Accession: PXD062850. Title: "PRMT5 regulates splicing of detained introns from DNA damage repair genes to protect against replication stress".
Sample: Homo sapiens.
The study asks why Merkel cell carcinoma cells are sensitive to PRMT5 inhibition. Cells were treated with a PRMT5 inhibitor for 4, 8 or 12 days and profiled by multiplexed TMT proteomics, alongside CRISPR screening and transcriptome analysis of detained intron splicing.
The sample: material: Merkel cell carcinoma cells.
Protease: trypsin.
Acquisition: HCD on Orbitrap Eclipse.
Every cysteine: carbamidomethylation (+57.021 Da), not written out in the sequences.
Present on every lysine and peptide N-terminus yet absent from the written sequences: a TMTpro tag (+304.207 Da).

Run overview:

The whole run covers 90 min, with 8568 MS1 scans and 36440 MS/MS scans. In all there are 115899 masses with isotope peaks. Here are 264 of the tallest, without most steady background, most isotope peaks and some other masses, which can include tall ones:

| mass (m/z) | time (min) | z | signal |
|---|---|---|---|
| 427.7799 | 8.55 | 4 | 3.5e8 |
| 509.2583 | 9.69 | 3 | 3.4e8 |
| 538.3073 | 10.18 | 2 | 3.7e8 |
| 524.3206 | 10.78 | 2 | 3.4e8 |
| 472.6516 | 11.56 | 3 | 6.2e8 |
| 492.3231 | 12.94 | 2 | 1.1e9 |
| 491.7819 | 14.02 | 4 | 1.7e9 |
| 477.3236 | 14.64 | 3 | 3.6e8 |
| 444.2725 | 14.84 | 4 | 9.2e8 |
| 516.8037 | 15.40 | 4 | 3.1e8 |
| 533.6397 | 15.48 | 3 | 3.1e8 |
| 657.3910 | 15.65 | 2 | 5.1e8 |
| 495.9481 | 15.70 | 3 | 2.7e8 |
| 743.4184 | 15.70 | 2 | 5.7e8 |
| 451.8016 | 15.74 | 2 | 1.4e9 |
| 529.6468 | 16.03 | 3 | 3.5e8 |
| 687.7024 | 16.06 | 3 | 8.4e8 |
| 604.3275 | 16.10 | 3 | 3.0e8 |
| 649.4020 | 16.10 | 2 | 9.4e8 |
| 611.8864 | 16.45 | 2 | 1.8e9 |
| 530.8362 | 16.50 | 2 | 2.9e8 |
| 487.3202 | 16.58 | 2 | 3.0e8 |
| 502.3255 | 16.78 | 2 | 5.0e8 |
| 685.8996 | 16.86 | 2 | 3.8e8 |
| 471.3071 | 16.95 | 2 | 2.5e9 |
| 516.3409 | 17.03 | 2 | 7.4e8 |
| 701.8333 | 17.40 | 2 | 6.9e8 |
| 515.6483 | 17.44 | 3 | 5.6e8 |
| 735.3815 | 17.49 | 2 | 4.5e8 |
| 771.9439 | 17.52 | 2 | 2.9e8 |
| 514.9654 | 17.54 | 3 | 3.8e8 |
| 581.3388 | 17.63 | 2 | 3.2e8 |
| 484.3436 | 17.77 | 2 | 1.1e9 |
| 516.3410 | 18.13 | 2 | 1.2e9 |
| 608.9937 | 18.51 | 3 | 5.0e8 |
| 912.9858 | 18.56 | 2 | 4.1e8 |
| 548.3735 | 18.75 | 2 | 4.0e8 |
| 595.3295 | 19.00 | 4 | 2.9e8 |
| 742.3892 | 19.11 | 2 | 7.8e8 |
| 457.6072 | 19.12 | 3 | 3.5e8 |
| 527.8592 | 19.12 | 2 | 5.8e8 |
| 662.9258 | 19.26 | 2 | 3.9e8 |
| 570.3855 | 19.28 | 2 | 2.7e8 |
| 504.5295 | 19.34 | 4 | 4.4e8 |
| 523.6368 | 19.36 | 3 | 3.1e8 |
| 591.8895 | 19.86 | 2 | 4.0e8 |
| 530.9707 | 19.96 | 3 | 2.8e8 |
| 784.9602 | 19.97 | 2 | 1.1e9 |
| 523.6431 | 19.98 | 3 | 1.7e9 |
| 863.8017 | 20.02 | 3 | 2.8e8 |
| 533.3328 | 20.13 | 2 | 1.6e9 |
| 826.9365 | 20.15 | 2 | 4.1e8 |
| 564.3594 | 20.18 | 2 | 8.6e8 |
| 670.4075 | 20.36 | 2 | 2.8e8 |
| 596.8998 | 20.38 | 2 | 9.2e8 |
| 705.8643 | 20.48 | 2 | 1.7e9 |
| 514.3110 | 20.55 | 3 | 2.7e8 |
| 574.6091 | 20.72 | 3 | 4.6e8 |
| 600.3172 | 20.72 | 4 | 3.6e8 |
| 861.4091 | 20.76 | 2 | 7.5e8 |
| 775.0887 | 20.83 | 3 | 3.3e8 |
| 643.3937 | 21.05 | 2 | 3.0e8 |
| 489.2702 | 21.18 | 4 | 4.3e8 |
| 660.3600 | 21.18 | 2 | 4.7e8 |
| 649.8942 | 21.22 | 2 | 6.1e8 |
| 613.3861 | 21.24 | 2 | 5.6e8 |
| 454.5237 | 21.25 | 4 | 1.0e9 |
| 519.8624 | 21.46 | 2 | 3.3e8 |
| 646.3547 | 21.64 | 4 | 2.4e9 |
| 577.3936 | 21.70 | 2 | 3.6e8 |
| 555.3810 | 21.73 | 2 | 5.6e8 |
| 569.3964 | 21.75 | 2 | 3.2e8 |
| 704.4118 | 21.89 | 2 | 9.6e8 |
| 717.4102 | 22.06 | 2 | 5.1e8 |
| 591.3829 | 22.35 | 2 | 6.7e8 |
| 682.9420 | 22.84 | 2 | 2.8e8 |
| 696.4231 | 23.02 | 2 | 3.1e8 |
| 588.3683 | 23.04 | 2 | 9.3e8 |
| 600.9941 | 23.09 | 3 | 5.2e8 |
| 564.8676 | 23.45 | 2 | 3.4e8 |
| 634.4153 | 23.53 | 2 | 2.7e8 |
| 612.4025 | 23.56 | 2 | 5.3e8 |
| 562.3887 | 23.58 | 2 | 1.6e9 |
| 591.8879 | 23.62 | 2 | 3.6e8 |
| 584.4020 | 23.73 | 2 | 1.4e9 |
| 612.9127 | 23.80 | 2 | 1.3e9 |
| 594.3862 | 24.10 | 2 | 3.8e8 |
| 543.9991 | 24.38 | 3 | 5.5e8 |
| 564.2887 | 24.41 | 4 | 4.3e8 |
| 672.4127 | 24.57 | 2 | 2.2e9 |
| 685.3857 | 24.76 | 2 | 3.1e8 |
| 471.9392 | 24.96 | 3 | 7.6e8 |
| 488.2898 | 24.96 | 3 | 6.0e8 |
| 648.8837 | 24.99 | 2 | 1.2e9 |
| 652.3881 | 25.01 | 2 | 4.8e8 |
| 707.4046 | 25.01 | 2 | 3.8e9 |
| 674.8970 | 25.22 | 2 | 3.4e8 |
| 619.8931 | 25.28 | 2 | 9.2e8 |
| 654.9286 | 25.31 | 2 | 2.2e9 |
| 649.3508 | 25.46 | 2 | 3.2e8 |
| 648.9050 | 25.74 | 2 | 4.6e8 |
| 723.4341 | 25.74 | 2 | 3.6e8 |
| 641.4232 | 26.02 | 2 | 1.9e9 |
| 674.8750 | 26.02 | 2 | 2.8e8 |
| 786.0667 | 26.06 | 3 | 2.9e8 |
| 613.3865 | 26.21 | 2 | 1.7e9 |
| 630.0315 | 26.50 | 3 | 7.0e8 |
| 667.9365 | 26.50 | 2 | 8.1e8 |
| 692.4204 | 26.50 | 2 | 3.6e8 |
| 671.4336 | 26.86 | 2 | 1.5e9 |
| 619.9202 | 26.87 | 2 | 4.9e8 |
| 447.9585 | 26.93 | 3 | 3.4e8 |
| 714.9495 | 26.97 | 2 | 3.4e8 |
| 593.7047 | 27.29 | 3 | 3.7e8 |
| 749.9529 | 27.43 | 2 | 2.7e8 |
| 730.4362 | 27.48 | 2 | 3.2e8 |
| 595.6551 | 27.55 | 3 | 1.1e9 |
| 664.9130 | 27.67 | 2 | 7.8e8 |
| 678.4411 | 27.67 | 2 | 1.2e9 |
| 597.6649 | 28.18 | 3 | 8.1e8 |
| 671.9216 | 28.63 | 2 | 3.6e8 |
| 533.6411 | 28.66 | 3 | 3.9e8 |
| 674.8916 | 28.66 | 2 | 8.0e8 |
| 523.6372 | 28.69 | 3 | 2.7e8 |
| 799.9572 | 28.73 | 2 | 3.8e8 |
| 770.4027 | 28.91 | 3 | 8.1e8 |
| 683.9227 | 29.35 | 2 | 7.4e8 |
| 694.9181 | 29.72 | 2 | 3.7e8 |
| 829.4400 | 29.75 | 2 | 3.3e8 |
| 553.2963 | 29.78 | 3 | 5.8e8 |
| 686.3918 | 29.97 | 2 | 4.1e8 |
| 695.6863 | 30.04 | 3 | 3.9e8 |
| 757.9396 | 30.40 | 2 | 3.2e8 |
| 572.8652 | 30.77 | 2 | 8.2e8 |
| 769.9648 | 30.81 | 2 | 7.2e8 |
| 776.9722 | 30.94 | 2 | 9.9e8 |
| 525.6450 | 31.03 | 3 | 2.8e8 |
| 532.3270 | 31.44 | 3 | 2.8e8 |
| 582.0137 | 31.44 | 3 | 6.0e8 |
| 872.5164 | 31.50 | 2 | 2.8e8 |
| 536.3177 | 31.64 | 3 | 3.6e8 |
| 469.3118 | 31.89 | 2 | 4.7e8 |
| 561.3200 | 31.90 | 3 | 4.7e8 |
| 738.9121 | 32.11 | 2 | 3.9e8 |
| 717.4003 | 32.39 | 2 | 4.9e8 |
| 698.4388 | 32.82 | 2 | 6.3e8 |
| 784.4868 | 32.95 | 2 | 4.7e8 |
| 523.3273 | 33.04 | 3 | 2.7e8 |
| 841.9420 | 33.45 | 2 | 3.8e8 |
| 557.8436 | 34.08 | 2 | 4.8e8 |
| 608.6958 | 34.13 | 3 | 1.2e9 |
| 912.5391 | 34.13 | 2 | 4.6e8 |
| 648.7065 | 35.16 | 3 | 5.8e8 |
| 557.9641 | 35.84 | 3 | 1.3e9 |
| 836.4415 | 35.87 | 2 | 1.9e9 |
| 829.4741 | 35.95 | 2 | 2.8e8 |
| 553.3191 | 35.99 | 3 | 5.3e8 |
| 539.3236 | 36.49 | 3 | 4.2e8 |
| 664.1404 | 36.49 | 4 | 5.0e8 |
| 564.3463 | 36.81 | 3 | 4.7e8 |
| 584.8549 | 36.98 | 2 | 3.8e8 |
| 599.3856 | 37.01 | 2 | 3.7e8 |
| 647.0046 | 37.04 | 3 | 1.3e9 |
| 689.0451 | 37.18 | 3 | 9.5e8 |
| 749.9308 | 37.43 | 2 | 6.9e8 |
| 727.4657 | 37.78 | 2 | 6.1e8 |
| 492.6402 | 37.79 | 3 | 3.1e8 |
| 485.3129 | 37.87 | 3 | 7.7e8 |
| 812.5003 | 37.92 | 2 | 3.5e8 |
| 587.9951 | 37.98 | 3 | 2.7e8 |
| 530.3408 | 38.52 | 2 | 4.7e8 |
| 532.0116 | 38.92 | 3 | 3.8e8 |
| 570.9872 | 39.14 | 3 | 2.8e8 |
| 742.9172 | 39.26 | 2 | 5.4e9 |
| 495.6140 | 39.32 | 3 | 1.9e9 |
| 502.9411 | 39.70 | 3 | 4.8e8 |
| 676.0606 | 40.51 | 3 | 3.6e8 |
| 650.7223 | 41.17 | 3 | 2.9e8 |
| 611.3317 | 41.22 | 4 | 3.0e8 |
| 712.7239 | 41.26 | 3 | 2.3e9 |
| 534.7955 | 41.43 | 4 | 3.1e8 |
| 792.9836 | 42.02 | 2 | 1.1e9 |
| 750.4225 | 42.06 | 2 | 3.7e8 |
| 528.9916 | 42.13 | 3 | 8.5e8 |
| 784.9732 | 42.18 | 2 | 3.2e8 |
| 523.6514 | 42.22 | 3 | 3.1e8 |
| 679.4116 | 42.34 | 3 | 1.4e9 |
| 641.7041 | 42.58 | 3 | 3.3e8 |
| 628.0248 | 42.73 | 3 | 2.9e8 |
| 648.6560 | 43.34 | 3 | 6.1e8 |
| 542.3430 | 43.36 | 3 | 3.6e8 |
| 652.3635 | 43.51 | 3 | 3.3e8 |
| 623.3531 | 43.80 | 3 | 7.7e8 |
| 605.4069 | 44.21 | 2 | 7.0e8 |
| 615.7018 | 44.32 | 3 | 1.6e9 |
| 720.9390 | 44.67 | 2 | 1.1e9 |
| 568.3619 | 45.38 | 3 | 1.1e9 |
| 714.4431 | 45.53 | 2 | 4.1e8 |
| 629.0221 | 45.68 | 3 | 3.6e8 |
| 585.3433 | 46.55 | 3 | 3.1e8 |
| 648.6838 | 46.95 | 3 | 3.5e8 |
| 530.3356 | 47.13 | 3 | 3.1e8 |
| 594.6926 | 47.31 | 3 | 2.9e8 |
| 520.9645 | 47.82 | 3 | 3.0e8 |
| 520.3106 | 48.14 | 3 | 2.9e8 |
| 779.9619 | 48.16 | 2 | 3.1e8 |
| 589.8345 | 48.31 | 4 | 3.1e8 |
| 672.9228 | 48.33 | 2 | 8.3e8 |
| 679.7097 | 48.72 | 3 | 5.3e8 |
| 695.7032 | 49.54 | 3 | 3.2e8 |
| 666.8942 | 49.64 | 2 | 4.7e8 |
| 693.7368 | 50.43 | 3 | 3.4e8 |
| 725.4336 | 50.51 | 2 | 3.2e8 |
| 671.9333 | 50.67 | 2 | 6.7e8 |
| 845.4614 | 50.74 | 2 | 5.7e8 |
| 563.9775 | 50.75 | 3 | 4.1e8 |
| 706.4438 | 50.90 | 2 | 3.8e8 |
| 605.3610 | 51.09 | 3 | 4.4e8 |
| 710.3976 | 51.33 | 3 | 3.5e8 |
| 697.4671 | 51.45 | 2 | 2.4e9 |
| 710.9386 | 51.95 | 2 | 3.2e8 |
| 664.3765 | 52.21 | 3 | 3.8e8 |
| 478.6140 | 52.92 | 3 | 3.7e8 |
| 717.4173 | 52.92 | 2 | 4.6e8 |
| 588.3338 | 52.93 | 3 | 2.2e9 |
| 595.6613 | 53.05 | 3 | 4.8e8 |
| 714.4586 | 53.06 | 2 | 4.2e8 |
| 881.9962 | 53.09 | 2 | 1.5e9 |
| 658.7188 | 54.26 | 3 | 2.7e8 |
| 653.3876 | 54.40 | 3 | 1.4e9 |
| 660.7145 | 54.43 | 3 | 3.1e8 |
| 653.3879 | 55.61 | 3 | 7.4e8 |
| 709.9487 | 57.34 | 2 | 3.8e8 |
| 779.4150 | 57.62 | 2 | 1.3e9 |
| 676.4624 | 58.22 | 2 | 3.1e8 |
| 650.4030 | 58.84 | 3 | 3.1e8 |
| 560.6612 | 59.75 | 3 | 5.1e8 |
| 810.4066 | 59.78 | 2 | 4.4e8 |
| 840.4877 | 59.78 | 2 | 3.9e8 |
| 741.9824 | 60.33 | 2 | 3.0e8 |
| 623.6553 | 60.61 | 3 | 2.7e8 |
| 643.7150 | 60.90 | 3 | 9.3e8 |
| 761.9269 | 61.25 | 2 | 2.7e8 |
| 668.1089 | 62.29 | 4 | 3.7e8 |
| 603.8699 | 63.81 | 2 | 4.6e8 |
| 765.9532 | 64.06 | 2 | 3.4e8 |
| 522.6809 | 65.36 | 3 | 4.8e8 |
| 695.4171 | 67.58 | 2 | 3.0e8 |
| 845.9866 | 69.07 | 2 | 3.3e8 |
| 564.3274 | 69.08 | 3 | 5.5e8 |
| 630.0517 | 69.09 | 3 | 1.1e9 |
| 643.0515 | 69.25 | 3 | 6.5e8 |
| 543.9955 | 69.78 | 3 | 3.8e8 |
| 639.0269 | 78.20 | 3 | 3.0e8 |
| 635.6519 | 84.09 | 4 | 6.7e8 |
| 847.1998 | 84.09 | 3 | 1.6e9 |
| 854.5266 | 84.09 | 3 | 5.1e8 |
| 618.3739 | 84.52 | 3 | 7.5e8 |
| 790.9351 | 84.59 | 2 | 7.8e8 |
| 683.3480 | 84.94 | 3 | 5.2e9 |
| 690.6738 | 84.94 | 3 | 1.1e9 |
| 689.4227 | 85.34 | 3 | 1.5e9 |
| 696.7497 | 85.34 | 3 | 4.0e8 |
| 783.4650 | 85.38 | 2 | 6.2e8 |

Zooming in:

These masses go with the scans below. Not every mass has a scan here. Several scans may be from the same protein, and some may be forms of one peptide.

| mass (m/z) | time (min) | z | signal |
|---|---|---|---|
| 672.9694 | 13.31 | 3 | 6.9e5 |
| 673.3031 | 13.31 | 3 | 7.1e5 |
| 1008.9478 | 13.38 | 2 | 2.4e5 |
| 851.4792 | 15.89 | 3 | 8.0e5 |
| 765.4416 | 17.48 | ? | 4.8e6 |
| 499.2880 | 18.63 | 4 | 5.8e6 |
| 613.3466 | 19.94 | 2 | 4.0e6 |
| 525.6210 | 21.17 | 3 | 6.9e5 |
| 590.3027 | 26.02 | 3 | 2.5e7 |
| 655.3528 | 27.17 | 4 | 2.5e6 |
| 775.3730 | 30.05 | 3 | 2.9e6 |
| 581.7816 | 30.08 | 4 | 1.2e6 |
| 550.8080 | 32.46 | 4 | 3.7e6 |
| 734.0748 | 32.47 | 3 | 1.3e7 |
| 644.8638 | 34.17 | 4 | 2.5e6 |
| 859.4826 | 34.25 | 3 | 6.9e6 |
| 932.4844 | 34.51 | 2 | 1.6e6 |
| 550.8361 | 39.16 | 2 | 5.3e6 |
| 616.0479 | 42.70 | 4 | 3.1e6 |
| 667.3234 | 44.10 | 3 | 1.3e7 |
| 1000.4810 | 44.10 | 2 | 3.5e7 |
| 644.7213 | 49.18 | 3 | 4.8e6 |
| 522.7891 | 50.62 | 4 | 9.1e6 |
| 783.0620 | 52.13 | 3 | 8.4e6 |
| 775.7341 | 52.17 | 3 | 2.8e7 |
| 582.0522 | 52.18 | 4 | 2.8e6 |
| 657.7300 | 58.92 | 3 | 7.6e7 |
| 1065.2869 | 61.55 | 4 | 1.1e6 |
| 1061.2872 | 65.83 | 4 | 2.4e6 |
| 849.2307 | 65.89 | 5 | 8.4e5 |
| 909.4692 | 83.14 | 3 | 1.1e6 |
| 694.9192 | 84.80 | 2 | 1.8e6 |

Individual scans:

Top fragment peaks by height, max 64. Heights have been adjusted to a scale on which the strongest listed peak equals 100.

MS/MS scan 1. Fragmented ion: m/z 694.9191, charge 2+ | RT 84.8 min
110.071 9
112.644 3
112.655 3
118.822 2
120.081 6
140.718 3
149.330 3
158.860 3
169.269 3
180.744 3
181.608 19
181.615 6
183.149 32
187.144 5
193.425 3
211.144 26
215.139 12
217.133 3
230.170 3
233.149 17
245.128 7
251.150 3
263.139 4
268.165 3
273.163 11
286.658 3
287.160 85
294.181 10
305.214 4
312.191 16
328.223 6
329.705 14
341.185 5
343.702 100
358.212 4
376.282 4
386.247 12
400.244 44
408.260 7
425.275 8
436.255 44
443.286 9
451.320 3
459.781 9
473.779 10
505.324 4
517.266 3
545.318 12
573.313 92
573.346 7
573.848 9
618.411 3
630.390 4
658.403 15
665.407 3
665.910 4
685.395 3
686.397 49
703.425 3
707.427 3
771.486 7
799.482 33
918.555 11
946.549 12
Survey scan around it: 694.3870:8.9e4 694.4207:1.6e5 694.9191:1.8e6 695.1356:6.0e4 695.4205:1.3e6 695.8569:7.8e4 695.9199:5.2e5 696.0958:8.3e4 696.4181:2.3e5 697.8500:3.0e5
What it could be:
1) MHLLFPLTL (very high, 98%)
Fragment ions: 110.07 is H immonium | 120.08 is F immonium | 183.15 is int. PL-CO | 211.14 is int. PL | 215.14 is y2-H2O | 217.13 is int. FP-CO | 233.15 is y2 | 245.13 is int. FP | 251.15 is int. HL | 294.18 is int. PLT-H2O | 305.21 is tag ion | 312.19 is int. PLT | 328.22 is y3-H2O | 358.21 is int. LFP | 400.24 is b4++ | 408.26 is a1 | 425.28 is y4-H2O | 436.26 is b1 | 443.29 is y4 | 473.78 is b5++ | 545.32 is a2 | 573.31 is b2 | 658.40 is a3 | 686.40 is b3 | 771.49 is a4 | 799.48 is b4 | 918.56 is a5 | 946.55 is b5

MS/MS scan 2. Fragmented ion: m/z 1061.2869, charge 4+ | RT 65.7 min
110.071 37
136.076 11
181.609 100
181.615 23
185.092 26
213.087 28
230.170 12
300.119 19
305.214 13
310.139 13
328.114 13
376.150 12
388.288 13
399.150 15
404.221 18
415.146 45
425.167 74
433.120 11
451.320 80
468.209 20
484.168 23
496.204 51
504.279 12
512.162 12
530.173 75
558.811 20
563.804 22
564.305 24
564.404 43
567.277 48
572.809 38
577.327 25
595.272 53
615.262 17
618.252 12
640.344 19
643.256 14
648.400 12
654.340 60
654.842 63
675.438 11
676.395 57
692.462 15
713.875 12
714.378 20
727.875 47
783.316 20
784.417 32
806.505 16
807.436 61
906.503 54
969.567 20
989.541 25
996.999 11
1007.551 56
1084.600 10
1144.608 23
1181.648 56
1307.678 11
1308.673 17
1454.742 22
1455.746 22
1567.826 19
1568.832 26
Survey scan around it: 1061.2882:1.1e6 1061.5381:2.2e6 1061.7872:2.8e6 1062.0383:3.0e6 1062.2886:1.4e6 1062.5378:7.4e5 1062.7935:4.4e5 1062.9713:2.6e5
What it could be:
1) GTNVMVTHYFLPPDDAVPSDDDLGTVPDYNQLK (very high, 99%)
Fragment ions: 110.07 is H immonium | 136.08 is Y immonium | 185.09 is int. PS | 213.09 is int. PD | 300.12 is int. PSD | 305.21 is tag ion | 310.14 is int. PPD | 328.11 is int. PDD | 376.15 is int. PDY | 399.15 is int. PDDA | 415.15 is int. PSDD | 425.17 is int. PPDD | 433.12 is int. SDDD | 451.32 is y1 | 496.20 is int. PPDDA | 530.17 is int. PSDDD | 563.80 is b8-H2O++ | 564.31 is b8-H2O++ isotope | 564.40 is y2 | 572.81 is b8++ | 577.33 is b3 | 595.27 is int. PPDDAV | 618.25 is int. PDYNQ | 643.26 is int. PSDDDL | 648.40 is a4 | 654.34 is b9++ | 654.84 is b9++ isotope | 675.44 is y3-NH3 | 676.40 is b4 | 692.46 is y3 | 727.88 is b10++ | 784.42 is b11++ | 806.51 is y4 | 807.44 is b5 | 906.50 is b6 | 969.57 is y5 | 989.54 is b7-H2O | 1007.55 is b7 | 1084.60 is y6 | 1144.61 is b8 | 1181.65 is y7 | 1307.68 is b9 | 1308.67 is b9 isotope | 1454.74 is b10 | 1455.75 is b10 isotope | 1567.83 is b11 | 1568.83 is b11 isotope

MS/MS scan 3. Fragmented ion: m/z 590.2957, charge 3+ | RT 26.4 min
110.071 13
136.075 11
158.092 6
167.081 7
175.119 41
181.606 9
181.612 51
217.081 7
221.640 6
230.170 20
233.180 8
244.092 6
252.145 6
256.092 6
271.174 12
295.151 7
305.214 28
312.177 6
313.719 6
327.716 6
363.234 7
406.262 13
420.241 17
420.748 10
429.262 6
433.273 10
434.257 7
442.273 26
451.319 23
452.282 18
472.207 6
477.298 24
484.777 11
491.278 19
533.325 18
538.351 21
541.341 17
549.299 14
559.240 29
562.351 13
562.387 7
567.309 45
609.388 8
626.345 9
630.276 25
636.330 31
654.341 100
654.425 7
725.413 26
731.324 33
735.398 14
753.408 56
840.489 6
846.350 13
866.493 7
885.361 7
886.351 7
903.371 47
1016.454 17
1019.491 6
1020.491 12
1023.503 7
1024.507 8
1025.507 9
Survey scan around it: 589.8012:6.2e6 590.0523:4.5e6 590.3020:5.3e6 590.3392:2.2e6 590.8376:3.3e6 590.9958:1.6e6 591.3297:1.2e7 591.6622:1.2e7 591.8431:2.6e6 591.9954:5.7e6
What it could be:
1) FDSVLGDTASCHR (high, 90%)
Fragment ions: 110.07 is H immonium | 158.09 is y1-NH3 | 175.12 is y1 | 217.08 is int. DT | 295.15 is y2-NH3 | 305.21 is tag ion | 312.18 is y2 | 452.28 is b1 | 472.21 is y3 | 549.30 is b2-H2O | 559.24 is y4 | 567.31 is b2 | 626.35 is a3 | 630.28 is y5 | 636.33 is b3-H2O | 654.34 is b3 | 725.41 is a4 | 731.32 is y6 | 735.40 is b4-H2O | 753.41 is b4 | 846.35 is y7 | 866.49 is b5 | 885.36 is y8-H2O | 886.35 is y8-NH3 | 903.37 is y8 | 1016.45 is y9

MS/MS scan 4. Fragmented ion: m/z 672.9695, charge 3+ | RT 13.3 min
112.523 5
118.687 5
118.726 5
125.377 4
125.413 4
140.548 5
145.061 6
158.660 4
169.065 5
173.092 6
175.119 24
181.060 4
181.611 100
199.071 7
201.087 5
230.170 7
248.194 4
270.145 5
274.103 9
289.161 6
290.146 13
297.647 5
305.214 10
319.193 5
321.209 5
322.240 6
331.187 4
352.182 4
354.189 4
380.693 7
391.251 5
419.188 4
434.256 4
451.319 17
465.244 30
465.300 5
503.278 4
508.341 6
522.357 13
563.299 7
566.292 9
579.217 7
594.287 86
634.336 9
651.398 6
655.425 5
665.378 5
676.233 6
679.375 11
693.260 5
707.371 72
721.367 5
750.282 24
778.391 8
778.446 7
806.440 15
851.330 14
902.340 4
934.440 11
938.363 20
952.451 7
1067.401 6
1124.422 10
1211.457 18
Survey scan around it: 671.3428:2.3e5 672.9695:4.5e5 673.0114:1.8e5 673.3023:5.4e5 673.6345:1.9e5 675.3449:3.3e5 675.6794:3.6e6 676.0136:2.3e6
What it could be:
1) CELVSGESTGNCEDR (very high, 99%)
Fragment ions: 145.06 is int. SG | 175.12 is y1 | 274.10 is int. SGE | 290.15 is y2 | 305.21 is tag ion | 419.19 is y3 | 465.24 is b1 | 566.29 is a2 | 579.22 is y4 | 594.29 is b2 | 676.23 is y5-NH3 | 679.38 is a3 | 693.26 is y5 | 707.37 is b3 | 750.28 is y6 | 778.45 is a4 | 806.44 is b4 | 851.33 is y7 | 938.36 is y8 | 1067.40 is y9 | 1124.42 is y10 | 1211.46 is y11

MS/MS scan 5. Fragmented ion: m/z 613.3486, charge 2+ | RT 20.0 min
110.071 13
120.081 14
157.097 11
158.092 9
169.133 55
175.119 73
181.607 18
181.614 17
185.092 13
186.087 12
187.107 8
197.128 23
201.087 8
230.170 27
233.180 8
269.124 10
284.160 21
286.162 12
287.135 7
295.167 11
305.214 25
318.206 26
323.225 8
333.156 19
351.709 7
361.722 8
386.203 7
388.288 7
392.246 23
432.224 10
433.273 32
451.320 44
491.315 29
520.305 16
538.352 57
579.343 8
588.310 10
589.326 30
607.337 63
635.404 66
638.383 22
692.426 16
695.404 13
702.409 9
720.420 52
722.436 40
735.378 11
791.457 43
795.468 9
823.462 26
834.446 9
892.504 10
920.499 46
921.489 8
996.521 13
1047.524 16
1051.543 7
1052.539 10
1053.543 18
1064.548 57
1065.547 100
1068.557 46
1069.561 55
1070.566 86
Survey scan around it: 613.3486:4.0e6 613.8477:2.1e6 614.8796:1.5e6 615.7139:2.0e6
What it could be:
1) SVFGQVER (very high, 99%)
Fragment ions: 120.08 is F immonium | 158.09 is y1-NH3 | 175.12 is y1 | 287.14 is y2-NH3 | 305.21 is tag ion | 386.20 is y3-NH3 | 392.25 is b1 | 491.32 is b2 | 588.31 is y5 | 638.38 is b3 | 695.40 is b4 | 735.38 is y6 | 795.47 is a5 | 823.46 is b5 | 834.45 is y7

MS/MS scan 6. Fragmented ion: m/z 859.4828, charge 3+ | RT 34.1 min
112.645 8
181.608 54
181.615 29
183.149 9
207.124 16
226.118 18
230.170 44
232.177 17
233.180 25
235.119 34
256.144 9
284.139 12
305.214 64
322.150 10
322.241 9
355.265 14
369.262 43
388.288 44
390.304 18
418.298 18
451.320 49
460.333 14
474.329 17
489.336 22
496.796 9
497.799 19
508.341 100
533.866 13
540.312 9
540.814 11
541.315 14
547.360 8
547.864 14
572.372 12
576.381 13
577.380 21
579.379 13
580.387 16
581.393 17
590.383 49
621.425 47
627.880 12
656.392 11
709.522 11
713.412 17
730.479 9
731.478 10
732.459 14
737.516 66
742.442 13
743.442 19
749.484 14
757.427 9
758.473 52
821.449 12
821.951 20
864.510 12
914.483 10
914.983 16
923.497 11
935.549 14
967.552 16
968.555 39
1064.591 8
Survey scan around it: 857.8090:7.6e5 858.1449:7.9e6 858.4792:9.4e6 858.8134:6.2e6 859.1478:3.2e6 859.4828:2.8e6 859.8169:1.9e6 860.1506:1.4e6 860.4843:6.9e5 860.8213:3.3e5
What it could be:
1) KPLFCGNSEADQLGK (very high, 99%)
Fragment ions: 305.21 is tag ion | 369.26 is b1++ | 451.32 is y1 | 474.33 is b3++ | 508.34 is y2 | 547.86 is b4++ | 621.43 is y3 | 627.88 is b5++ | 656.39 is b6++ | 709.52 is a1 | 713.41 is b7++ | 731.48 is y4-H2O | 732.46 is y4-NH3 | 737.52 is b1 | 749.48 is y4 | 821.45 is b9++ | 821.95 is b9++ isotope | 864.51 is y5 | 914.48 is b11++ | 914.98 is b11++ isotope | 935.55 is y6 | 1064.59 is y7

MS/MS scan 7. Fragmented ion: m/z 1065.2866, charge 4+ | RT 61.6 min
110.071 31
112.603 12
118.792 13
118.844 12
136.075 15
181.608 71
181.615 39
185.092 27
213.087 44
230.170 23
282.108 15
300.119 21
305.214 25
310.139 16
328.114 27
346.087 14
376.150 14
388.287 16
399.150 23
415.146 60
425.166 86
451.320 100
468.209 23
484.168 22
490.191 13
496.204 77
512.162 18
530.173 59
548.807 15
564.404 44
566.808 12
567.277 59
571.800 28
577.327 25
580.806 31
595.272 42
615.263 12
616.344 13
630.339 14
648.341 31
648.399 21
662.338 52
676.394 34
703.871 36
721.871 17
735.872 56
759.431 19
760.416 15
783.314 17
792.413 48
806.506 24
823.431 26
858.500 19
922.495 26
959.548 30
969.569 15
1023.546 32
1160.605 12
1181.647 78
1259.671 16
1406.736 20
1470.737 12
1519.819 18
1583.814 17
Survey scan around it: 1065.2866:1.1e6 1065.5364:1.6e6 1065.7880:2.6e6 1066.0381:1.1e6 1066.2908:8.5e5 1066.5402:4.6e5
Compared with scan 2, the neutral mass is about 16.00 Da heavier. Shared peaks include that scan's b3, b4, y1, y2, y4, y5 and y7. Shifted by that mass, divided by the ion's charge: that scan's b5 to 823.43, b6 to 922.50, b7 to 1023.55, b8 to 1160.61, b8++ to 580.81.
What it could be:
1) GTNVM(ox)VTHYFLPPDDAVPSDDDLGTVPDYNQLK (high, 90%)
Fragment ions: 110.07 is H immonium | 136.08 is Y immonium | 282.11 is int. PSD-H2O | 300.12 is int. PSD | 305.21 is tag ion | 310.14 is int. PPD | 328.11 is int. PDD | 346.09 is int. DDD | 376.15 is int. PDY | 399.15 is int. PDDA | 415.15 is int. PSDD | 425.17 is int. PPDD | 451.32 is y1 | 490.19 is int. PDYN | 496.20 is int. PPDDA | 530.17 is int. PSDDD | 564.40 is y2 | 571.80 is b8-H2O++ | 577.33 is b3 | 580.81 is b8++ | 595.27 is int. PPDDAV | 648.40 is a4 | 662.34 is b9++ | 676.39 is b4 | 735.87 is b10++ | 759.43 is b5-CH4SO | 792.41 is b11++ | 806.51 is y4 | 823.43 is b5 | 858.50 is b6-CH4SO | 922.50 is b6 | 959.55 is b7-CH4SO | 969.57 is y5 | 1023.55 is b7 | 1160.61 is b8 | 1181.65 is y7 | 1259.67 is b9-CH4SO | 1406.74 is b10-CH4SO | 1470.74 is b10 | 1519.82 is b11-CH4SO | 1583.81 is b11

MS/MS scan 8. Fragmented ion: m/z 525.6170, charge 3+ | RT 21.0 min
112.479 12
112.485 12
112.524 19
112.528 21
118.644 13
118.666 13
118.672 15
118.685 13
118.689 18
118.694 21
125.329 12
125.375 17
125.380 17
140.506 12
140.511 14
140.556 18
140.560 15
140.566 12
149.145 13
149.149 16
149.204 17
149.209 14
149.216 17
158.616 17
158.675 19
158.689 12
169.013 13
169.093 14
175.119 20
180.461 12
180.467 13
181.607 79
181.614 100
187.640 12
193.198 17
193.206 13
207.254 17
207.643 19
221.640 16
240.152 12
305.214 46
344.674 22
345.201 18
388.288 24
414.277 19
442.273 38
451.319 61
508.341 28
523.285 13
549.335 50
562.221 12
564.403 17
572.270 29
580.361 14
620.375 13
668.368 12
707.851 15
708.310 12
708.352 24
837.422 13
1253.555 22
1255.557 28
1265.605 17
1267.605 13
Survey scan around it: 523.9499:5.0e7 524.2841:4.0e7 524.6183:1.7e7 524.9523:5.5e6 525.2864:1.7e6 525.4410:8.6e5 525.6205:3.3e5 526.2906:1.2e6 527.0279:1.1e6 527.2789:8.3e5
What it could be: unknown

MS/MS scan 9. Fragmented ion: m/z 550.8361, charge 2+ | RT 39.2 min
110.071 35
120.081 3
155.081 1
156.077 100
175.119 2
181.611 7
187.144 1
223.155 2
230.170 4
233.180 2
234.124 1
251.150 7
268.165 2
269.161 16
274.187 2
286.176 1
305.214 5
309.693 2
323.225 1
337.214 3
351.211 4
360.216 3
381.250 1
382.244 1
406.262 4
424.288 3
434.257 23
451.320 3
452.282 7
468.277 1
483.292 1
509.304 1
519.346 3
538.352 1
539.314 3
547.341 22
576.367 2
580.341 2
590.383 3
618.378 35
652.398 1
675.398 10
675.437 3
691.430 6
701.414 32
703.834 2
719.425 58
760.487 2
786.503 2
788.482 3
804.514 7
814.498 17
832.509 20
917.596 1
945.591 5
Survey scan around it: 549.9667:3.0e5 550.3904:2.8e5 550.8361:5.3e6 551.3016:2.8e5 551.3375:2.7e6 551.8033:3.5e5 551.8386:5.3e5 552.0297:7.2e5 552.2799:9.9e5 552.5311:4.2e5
What it could be:
1) ELATLLH (very high, 99%)
Fragment ions: 110.07 is H immonium | 156.08 is y1 | 251.15 is y2-H2O | 268.17 is int. LAT-H2O | 269.16 is y2 | 286.18 is int. LAT | 305.21 is tag ion | 382.24 is y3 | 406.26 is a1 | 434.26 is b1 | 483.29 is y4 | 519.35 is a2 | 547.34 is b2 | 590.38 is a3 | 618.38 is b3 | 691.43 is a4 | 701.41 is b4-H2O | 719.43 is b4 | 804.51 is a5 | 814.50 is b5-H2O | 832.51 is b5 | 917.60 is a6 | 945.59 is b6

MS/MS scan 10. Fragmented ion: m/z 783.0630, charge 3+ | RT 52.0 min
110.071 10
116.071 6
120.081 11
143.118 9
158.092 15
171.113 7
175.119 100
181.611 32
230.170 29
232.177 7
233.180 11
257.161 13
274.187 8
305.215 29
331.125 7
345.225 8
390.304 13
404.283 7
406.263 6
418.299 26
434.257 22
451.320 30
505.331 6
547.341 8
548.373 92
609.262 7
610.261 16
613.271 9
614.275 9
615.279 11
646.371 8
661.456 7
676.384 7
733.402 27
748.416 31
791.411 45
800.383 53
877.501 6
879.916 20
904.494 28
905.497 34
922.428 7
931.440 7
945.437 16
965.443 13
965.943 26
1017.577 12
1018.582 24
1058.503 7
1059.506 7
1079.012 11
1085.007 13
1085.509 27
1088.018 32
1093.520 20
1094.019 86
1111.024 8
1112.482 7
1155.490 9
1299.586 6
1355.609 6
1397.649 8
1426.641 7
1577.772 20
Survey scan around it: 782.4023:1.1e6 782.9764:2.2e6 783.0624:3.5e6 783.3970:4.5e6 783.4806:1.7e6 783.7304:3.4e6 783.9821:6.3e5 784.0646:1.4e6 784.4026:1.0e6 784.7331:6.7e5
What it could be:
1) ISGADINSICQESGMLAVR + a sodium ion in place of a proton (+21.982 Da) (site open) (low, 40%)
2) something unlisted (low, 60%)
Fragment ions: 158.09 is y1-NH3 | 175.12 is y1 | 257.16 is y2-NH3 | 274.19 is y2 | 305.22 is tag ion | 345.23 is y3 | 390.30 is a1 | 418.30 is b1 | 505.33 is b2 | 646.37 is y6 | 733.40 is y7 | 965.44 is y18++ | 965.94 is y18++ isotope | 1577.77 is y14

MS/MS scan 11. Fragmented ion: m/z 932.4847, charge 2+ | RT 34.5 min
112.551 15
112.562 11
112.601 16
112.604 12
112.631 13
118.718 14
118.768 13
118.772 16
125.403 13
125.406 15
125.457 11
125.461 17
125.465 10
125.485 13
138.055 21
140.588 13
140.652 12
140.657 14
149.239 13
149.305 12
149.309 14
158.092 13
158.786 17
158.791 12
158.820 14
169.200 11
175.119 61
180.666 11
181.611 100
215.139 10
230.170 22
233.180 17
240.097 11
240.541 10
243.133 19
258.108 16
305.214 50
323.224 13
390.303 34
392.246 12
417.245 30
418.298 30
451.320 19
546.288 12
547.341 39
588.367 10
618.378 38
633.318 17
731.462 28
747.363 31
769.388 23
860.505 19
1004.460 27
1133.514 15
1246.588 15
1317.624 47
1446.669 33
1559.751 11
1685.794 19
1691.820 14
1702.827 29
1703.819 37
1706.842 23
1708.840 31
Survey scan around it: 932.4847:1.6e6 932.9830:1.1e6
What it could be:
1) IEALEQENSELER (very high, 99%)
Fragment ions: 158.09 is y1-NH3 | 175.12 is y1 | 305.21 is tag ion | 390.30 is a1 | 417.25 is y3 | 418.30 is b1 | 546.29 is y4 | 547.34 is b2 | 618.38 is b3 | 633.32 is y5 | 731.46 is b4 | 747.36 is y6 | 860.51 is b5 | 1004.46 is y8 | 1133.51 is y9 | 1246.59 is y10 | 1317.62 is y11 | 1446.67 is y12

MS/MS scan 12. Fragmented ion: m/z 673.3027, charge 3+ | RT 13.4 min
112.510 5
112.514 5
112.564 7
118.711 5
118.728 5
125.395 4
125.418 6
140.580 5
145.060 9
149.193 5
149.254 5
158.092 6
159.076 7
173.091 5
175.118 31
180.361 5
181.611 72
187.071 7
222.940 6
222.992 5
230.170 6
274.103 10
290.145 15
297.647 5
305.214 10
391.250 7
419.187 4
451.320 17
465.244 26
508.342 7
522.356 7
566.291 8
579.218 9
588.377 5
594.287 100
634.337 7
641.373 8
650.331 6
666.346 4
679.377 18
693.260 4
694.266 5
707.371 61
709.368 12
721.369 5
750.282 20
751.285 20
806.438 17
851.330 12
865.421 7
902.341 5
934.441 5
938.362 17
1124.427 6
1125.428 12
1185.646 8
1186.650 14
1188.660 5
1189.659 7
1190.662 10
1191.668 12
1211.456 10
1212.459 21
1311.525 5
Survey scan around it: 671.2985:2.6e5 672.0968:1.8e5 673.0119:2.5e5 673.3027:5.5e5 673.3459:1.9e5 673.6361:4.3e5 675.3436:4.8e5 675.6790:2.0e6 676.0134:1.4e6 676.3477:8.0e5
What it could be:
1) CELVSGESTGNCEDR at M+1 (very high, 99%)
Fragment ions: 145.06 is int. SG | 158.09 is y1-NH3 | 159.08 is int. TG | 175.12 is y1 | 187.07 is int. GE | 274.10 is int. SGE | 290.15 is y2 | 305.21 is tag ion | 419.19 is y3 | 465.24 is b1 | 566.29 is a2 | 579.22 is y4 | 594.29 is b2 | 679.38 is a3 | 693.26 is y5 | 694.27 is y5 isotope | 707.37 is b3 | 750.28 is y6 | 751.29 is y6 isotope | 806.44 is b4 | 851.33 is y7 | 938.36 is y8 | 1124.43 is y10 | 1125.43 is y10 isotope | 1211.46 is y11 | 1212.46 is y11 isotope

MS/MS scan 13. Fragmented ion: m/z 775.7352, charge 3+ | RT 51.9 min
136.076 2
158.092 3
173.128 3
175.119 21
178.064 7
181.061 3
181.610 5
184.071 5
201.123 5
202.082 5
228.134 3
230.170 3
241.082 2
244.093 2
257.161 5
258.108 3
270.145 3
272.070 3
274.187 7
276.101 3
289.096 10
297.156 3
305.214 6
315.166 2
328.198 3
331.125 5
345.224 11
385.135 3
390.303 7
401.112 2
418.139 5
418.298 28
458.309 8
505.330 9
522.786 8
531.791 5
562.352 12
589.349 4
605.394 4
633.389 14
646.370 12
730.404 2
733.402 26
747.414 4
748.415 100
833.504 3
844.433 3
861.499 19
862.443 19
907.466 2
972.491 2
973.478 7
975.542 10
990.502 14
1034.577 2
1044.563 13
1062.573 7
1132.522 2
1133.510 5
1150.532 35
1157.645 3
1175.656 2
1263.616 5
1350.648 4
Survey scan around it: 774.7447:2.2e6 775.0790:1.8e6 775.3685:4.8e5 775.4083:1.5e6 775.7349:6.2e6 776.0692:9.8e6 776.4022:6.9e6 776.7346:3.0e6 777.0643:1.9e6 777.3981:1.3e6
What it could be:
1) ISGADINSICQESGMLAVR (very high, 99%)
Fragment ions: 158.09 is y1-NH3 | 173.13 is int. SI-CO | 175.12 is y1 | 184.07 is int. NS-H2O | 201.12 is int. SI | 202.08 is int. NS | 228.13 is int. IN | 244.09 is int. GAD | 257.16 is y2-NH3 | 258.11 is int. QE | 274.19 is y2 | 276.10 is int. SGM | 289.10 is int. CQ | 297.16 is int. INS-H2O | 305.21 is tag ion | 315.17 is int. INS | 328.20 is y3-NH3 | 331.13 is int. SGAD | 345.22 is y3 | 390.30 is a1 | 418.14 is int. CQE | 418.30 is b1 | 458.31 is y4 | 505.33 is b2 | 562.35 is b3 | 589.35 is y5 | 605.39 is a4 | 633.39 is b4 | 646.37 is y6 | 730.40 is b5-H2O | 733.40 is y7 | 748.42 is b5 | 833.50 is a6 | 844.43 is y8-H2O | 861.50 is b6 | 862.44 is y8 | 972.49 is y9-H2O | 973.48 is y9-NH3 | 975.54 is b7 | 990.50 is y9 | 1034.58 is a8 | 1044.56 is b8-H2O | 1062.57 is b8 | 1132.52 is y10-H2O | 1133.51 is y10-NH3 | 1150.53 is y10 | 1157.65 is b9-H2O | 1175.66 is b9 | 1263.62 is y11 | 1350.65 is y12

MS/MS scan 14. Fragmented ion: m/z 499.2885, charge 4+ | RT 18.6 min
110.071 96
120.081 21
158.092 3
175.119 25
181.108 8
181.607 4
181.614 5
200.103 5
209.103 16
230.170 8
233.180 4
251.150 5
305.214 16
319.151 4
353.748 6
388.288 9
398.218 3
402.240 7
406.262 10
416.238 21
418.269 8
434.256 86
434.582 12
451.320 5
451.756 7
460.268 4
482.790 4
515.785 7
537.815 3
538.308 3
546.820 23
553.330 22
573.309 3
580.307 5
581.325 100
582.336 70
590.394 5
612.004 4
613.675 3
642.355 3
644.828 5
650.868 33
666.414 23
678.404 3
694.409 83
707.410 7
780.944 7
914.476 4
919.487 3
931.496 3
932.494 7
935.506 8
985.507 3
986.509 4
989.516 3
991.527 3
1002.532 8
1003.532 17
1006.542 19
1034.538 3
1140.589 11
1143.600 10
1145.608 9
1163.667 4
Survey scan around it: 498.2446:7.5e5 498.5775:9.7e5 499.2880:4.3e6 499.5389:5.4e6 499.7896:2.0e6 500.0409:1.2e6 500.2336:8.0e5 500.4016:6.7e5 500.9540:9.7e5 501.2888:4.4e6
What it could be:
1) EFLHAQEEVKR (very high, 99%)
Fragment ions: 110.07 is H immonium | 120.08 is F immonium | 158.09 is y1-NH3 | 175.12 is y1 | 181.11 is int. HA-CO | 200.10 is int. AQ | 209.10 is int. HA | 251.15 is int. LH | 305.21 is tag ion | 353.75 is y3++ | 398.22 is int. FLH | 406.26 is a1 | 416.24 is b4++ | 418.27 is y4++ | 434.26 is b1 | 451.76 is b5++ | 482.79 is y5++ | 515.79 is b6++ | 537.82 is y6-H2O++ | 538.31 is y6-NH3++ | 546.82 is y6++ | 553.33 is a2 | 580.31 is b7++ | 581.33 is b2 | 582.34 is y7++ | 590.39 is y2-NH3 | 642.36 is y8-NH3++ | 644.83 is b8++ | 650.87 is y8++ | 666.41 is a3 | 694.41 is b3 | 707.41 is y9++ | 780.94 is y10++ | 1163.67 is y7

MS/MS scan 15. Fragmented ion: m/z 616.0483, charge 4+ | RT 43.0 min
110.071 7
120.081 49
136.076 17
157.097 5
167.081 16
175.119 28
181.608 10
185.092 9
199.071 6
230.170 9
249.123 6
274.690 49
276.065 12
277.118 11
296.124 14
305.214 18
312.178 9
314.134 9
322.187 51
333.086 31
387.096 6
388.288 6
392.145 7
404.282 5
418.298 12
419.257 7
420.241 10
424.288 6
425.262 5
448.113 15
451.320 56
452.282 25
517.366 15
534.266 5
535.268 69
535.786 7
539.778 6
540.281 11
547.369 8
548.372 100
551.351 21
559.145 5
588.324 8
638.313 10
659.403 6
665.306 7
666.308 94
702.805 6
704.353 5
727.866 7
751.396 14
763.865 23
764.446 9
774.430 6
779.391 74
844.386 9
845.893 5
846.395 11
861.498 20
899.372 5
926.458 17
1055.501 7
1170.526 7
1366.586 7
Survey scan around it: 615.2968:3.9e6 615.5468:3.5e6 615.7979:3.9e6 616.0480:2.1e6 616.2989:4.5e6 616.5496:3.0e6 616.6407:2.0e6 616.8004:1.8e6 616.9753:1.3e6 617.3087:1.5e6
What it could be: no confident match

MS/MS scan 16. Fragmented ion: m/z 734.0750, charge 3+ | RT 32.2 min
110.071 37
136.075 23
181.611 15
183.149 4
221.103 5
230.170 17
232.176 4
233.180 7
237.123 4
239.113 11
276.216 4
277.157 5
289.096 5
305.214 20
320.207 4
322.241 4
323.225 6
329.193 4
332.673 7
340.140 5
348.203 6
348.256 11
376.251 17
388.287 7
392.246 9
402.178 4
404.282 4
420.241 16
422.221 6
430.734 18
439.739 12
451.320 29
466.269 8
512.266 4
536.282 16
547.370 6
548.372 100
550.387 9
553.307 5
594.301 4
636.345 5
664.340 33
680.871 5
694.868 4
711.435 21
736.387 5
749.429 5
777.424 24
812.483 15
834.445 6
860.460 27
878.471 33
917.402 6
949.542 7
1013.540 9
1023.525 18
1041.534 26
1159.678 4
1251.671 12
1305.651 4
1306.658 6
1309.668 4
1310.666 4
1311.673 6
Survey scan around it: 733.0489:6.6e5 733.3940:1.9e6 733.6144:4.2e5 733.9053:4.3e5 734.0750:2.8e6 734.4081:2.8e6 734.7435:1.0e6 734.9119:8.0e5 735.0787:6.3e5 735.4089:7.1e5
What it could be:
1) ACQLTYPLHTYPK (very high, 99%)
Fragment ions: 110.07 is H immonium | 136.08 is Y immonium | 221.10 is int. HT-H2O | 239.11 is int. HT | 289.10 is int. CQ | 305.21 is tag ion | 348.20 is int. PLH | 348.26 is a1 | 376.25 is b1 | 402.18 is int. CQL | 451.32 is y1 | 466.27 is y5-H2O++ | 536.28 is b2 | 548.37 is y2 | 636.35 is a3 | 664.34 is b3 | 694.87 is b9++ | 711.44 is y3 | 736.39 is b10-H2O++ | 749.43 is a4 | 777.42 is b4 | 812.48 is y4 | 860.46 is b5-H2O | 878.47 is b5 | 949.54 is y5 | 1013.54 is a6 | 1023.53 is b6-H2O | 1041.53 is b6 | 1159.68 is y7 | 1251.67 is b8

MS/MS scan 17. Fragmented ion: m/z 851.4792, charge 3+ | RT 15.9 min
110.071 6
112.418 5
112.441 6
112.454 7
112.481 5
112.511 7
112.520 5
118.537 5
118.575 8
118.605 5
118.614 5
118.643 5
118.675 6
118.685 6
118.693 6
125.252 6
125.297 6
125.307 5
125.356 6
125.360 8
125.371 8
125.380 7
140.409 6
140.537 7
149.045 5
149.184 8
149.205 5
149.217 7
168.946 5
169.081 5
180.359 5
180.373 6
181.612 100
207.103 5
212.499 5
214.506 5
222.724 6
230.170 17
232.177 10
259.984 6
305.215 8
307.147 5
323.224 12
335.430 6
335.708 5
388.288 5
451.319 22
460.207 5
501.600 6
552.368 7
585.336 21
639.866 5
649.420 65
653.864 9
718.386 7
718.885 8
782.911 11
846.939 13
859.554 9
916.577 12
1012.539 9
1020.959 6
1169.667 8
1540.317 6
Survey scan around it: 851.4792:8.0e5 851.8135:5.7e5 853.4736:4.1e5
What it could be:
1) SKTEDHEEAGPLPTK at M+1 (very high, 99%)
Fragment ions: 110.07 is H immonium | 305.22 is tag ion | 451.32 is y1 | 552.37 is y2 | 585.34 is b5++ | 649.42 is y3 | 653.86 is b6++ | 718.39 is b7++ | 718.89 is b7++ isotope | 782.91 is b8++ | 846.94 is b10++ | 859.55 is y5 | 916.58 is y6 | 1169.67 is b5

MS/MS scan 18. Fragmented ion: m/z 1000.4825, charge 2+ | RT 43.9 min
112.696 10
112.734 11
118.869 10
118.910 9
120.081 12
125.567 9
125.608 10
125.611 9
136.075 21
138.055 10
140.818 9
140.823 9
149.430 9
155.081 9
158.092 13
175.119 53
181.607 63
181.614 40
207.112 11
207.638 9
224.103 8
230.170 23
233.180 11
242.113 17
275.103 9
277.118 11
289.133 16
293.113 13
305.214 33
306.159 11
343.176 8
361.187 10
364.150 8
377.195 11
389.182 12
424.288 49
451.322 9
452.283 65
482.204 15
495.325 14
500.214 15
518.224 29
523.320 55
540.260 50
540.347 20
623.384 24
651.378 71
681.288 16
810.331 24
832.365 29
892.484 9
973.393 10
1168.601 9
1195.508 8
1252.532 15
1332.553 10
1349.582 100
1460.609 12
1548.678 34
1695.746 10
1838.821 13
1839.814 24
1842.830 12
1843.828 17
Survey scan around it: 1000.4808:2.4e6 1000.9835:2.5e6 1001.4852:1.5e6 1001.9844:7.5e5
What it could be:
1) FAQPGSFEYEYAMR (very high, 99%)
Fragment ions: 120.08 is F immonium | 136.08 is Y immonium | 155.08 is int. PG | 158.09 is y1-NH3 | 175.12 is y1 | 224.10 is int. PGS-H2O | 242.11 is int. PGS | 275.10 is int. EY-H2O | 277.12 is int. FE | 289.13 is y2-NH3 | 293.11 is int. EY | 305.21 is tag ion | 306.16 is y2 | 364.15 is int. SFE | 377.20 is y3 | 389.18 is int. PGSF | 424.29 is a1 | 452.28 is b1 | 495.33 is a2 | 518.22 is int. PGSFE | 523.32 is b2 | 540.26 is y4 | 623.38 is a3 | 651.38 is b3 | 681.29 is int. PGSFEY | 832.37 is y6 | 892.48 is b6 | 1168.60 is b8 | 1195.51 is y9 | 1252.53 is y10 | 1332.55 is y11-NH3 | 1349.58 is y11 | 1460.61 is y12-NH3 | 1548.68 is y13

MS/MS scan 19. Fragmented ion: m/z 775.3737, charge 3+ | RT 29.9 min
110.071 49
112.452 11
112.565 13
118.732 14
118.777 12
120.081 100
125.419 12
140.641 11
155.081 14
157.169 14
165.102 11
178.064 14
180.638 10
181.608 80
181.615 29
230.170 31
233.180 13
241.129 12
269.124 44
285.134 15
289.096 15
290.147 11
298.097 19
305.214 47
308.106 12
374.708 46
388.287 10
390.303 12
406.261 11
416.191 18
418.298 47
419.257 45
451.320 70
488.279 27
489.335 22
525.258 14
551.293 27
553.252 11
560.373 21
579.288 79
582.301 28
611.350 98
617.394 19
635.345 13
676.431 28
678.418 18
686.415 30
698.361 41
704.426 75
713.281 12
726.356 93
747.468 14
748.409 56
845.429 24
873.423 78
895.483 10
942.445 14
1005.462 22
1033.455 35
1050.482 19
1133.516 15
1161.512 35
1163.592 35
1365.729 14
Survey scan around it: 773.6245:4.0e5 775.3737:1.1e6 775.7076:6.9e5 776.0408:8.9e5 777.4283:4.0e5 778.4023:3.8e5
What it could be:
1) NCFFCQPGNFHCK (very high, 99%)
Fragment ions: 110.07 is H immonium | 120.08 is F immonium | 155.08 is int. PG | 269.12 is int. PGN | 285.13 is int. FH | 289.10 is int. CQ | 298.10 is int. HC | 305.21 is tag ion | 308.11 is int. CF | 374.71 is y3++ | 416.19 is int. PGNF | 419.26 is b1 | 451.32 is y1 | 525.26 is y6-NH3++ | 551.29 is a2 | 553.25 is int. PGNFH | 579.29 is b2 | 582.30 is y7++ | 611.35 is y2 | 698.36 is a3 | 713.28 is int. PGNFHC | 726.36 is b3 | 748.41 is y3 | 845.43 is a4 | 873.42 is b4 | 895.48 is y4 | 1005.46 is a5 | 1033.46 is b5 | 1133.52 is a6 | 1161.51 is b6 | 1163.59 is y7

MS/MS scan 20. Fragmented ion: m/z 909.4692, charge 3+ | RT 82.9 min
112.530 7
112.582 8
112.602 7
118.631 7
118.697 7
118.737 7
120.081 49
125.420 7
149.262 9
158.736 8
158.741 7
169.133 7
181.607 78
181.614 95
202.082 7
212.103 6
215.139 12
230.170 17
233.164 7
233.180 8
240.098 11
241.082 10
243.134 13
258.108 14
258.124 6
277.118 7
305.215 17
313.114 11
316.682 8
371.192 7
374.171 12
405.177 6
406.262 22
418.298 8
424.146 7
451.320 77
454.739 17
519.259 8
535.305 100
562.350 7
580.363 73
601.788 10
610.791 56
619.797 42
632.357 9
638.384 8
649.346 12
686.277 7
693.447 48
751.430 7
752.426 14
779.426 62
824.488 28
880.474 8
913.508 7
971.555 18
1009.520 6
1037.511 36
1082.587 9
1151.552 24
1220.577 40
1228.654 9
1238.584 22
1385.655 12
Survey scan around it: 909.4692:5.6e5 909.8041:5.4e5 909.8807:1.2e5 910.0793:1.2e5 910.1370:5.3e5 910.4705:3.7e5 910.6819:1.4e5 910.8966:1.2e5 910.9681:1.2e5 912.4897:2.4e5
What it could be:
1) TEPFEENSFLEQFMIEK (very high, 99%)
Fragment ions: 120.08 is F immonium | 202.08 is int. NS | 215.14 is int. LE-CO | 240.10 is int. EQ-H2O | 243.13 is int. LE | 258.11 is int. EQ | 277.12 is int. FE | 305.22 is tag ion | 371.19 is int. LEQ | 374.17 is int. EPF | 405.18 is int. EQF | 406.26 is b1 | 451.32 is y1 | 535.31 is b2 | 562.35 is y2-H2O | 580.36 is y2 | 632.36 is b3 | 693.45 is y3 | 751.43 is a4 | 779.43 is b4 | 824.49 is y4 | 971.56 is y5 | 1009.52 is a6 | 1037.51 is b6 | 1082.59 is y6-NH3 | 1151.55 is b7 | 1220.58 is b8-H2O | 1228.65 is y7 | 1238.58 is b8 | 1385.66 is b9

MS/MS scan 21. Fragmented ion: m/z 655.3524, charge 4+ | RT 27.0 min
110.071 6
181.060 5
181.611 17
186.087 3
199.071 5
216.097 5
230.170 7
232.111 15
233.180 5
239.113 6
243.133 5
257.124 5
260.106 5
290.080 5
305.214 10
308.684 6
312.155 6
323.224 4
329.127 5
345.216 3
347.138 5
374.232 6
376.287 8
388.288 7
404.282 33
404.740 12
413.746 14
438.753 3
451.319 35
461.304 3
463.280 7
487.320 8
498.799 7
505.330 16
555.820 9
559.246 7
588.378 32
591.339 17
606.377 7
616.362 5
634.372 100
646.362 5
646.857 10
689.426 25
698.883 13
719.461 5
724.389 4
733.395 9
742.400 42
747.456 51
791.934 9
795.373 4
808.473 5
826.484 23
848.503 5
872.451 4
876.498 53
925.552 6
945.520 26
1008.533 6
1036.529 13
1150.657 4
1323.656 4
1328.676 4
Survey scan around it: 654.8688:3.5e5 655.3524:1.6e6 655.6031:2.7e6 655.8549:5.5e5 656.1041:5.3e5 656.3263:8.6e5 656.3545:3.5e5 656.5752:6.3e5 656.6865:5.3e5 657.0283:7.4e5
What it could be:
1) VTELECVSSQANAVHTHK (very high, 99%)
Fragment ions: 110.07 is H immonium | 186.09 is int. AN | 216.10 is int. SQ | 232.11 is int. CV-CO | 239.11 is int. HT | 243.13 is int. EL | 257.12 is int. ANA | 260.11 is int. CV | 290.08 is int. EC | 305.21 is tag ion | 329.13 is int. CVS-H2O | 345.22 is y3++ | 347.14 is int. CVS | 376.29 is a1 | 404.28 is b1 | 404.74 is y4-H2O++ | 413.75 is y4++ | 451.32 is y1 | 463.28 is y5++ | 487.32 is b2-H2O | 498.80 is y6++ | 505.33 is b2 | 555.82 is y7++ | 588.38 is y2 | 591.34 is y8++ | 606.38 is a3 | 616.36 is b3-H2O | 634.37 is b3 | 646.36 is y9-H2O++ | 646.86 is y9-NH3++ | 689.43 is y3 | 698.88 is y10++ | 719.46 is a4 | 733.40 is y11-H2O++ | 742.40 is y11++ | 747.46 is b4 | 791.93 is y12++ | 808.47 is y4-H2O | 826.48 is y4 | 848.50 is a5 | 876.50 is b5 | 925.55 is y5 | 1008.53 is a6 | 1036.53 is b6

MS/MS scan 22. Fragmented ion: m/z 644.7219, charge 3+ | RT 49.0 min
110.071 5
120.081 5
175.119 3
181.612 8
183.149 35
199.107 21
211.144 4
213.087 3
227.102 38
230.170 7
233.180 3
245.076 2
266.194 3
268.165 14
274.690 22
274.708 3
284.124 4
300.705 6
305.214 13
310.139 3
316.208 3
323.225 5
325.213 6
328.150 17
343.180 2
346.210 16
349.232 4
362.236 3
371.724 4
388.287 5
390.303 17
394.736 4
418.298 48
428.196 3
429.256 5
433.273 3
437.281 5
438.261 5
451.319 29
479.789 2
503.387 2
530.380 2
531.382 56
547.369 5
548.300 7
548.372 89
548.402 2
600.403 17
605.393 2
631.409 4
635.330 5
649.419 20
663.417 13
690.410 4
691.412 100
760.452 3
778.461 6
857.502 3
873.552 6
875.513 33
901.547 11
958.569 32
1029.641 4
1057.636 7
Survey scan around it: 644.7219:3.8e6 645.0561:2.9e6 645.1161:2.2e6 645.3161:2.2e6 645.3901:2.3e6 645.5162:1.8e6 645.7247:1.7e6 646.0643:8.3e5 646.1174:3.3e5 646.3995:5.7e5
What it could be:
1) IICPIGVPETPK (very high, 99%)
Fragment ions: 183.15 is int. PI-CO | 199.11 is int. TP | 211.14 is int. PI | 227.10 is int. PE | 268.17 is int. PIG | 274.69 is y2++ | 305.21 is tag ion | 310.14 is int. PET-H2O | 316.21 is y3-H2O++ | 325.21 is y3++ | 328.15 is int. PET | 390.30 is a1 | 418.30 is b1 | 428.20 is int. CPIG | 429.26 is y5-H2O++ | 438.26 is y5++ | 451.32 is y1 | 503.39 is a2 | 531.38 is b2 | 548.37 is y2 | 631.41 is y3-H2O | 649.42 is y3 | 663.42 is a3 | 691.41 is b3 | 760.45 is y4-H2O | 778.46 is y4 | 857.50 is y5-H2O | 873.55 is a5 | 875.51 is y5 | 901.55 is b5 | 958.57 is b6 | 1029.64 is a7 | 1057.64 is b7

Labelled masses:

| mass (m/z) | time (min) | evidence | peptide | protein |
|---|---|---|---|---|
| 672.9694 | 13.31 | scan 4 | CELVSGESTGNCEDR | BPTF |
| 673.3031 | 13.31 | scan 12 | CELVSGESTGNCEDR at M+1 | BPTF |
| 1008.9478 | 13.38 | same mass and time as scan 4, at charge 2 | CELVSGESTGNCEDR | BPTF |
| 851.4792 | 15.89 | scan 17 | SKTEDHEEAGPLPTK at M+1 | TMEM59 |
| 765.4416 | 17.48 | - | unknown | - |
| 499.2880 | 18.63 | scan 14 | EFLHAQEEVKR | PSMC4 |
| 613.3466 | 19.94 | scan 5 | SVFGQVER | NONO |
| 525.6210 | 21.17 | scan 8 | unknown | - |
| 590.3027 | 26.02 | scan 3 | FDSVLGDTASCHR | TMEM59 |
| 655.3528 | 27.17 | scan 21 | VTELECVSSQANAVHTHK | HOMER1 |
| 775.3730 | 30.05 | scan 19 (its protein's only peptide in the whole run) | NCFFCQPGNFHCK | LRP12 (rests on one peptide) |
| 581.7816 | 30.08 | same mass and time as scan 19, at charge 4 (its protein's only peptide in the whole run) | NCFFCQPGNFHCK | LRP12 (rests on one peptide) |
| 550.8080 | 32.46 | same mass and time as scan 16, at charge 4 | ACQLTYPLHTYPK | TMEM59 |
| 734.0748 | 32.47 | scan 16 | ACQLTYPLHTYPK | TMEM59 |
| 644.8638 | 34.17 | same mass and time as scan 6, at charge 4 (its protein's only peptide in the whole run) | KPLFCGNSEADQLGK | CDK4 (rests on one peptide) |
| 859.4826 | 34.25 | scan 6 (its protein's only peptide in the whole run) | KPLFCGNSEADQLGK | CDK4 (rests on one peptide) |
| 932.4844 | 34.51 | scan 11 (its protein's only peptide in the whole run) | IEALEQENSELER | CCDC88A (rests on one peptide) |
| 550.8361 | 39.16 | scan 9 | ELATLLH | NHEJ1 |
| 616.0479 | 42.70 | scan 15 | unknown | - |
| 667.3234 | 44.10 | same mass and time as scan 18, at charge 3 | FAQPGSFEYEYAMR | NONO |
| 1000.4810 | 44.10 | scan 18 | FAQPGSFEYEYAMR | NONO |
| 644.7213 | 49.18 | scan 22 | IICPIGVPETPK | BPTF |
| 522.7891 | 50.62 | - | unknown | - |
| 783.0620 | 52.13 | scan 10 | ISGADINSICQESGMLAVR and a sodium ion in place of a proton (+21.982 Da), position not fixed by the fragments (only a guess) | PSMC4, if the peptide is right |
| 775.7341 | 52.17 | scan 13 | ISGADINSICQESGMLAVR | PSMC4 |
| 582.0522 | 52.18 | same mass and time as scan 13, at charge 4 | ISGADINSICQESGMLAVR | PSMC4 |
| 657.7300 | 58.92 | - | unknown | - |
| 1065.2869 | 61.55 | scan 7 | GTNVM(ox)VTHYFLPPDDAVPSDDDLGTVPDYNQLK | HCFC1 |
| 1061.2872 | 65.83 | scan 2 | GTNVMVTHYFLPPDDAVPSDDDLGTVPDYNQLK | HCFC1 |
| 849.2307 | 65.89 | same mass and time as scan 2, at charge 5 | GTNVMVTHYFLPPDDAVPSDDDLGTVPDYNQLK | HCFC1 |
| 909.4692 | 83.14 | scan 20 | TEPFEENSFLEQFMIEK | NHEJ1 |
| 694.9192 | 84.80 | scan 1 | MHLLFPLTL | TMEM59 |

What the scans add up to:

- Scans 1, 3, 16 and 17: 4 peptides of Transmembrane protein 59 (TMEM59, Q9BXS4). These scans cover residues 38-63, 138-146 and 301-315 of its 323 residues.
- Scans 4, 12 and 22: 2 peptides of Nucleosome-remodeling factor subunit BPTF (BPTF, Q12830). These scans cover residues 1460-1474 and 1967-1978 of its 3046 residues.
- Scans 5 and 18: 2 peptides of Non-POU domain-containing octamer-binding protein (NONO, Q15233). These scans cover residues 169-176 and 257-270 of its 471 residues.
- Scans 9 and 20: 2 peptides of Non-homologous end-joining factor 1 (NHEJ1, Q9H9Q4). These scans cover residues 152-158 and 181-197 of its 299 residues.
- Scans 13 and 14: 2 peptides of 26S proteasome regulatory subunit 6B (PSMC4, P43686). These scans cover residues 71-81 and 370-388 of its 418 residues. Scan 10 may belong here too.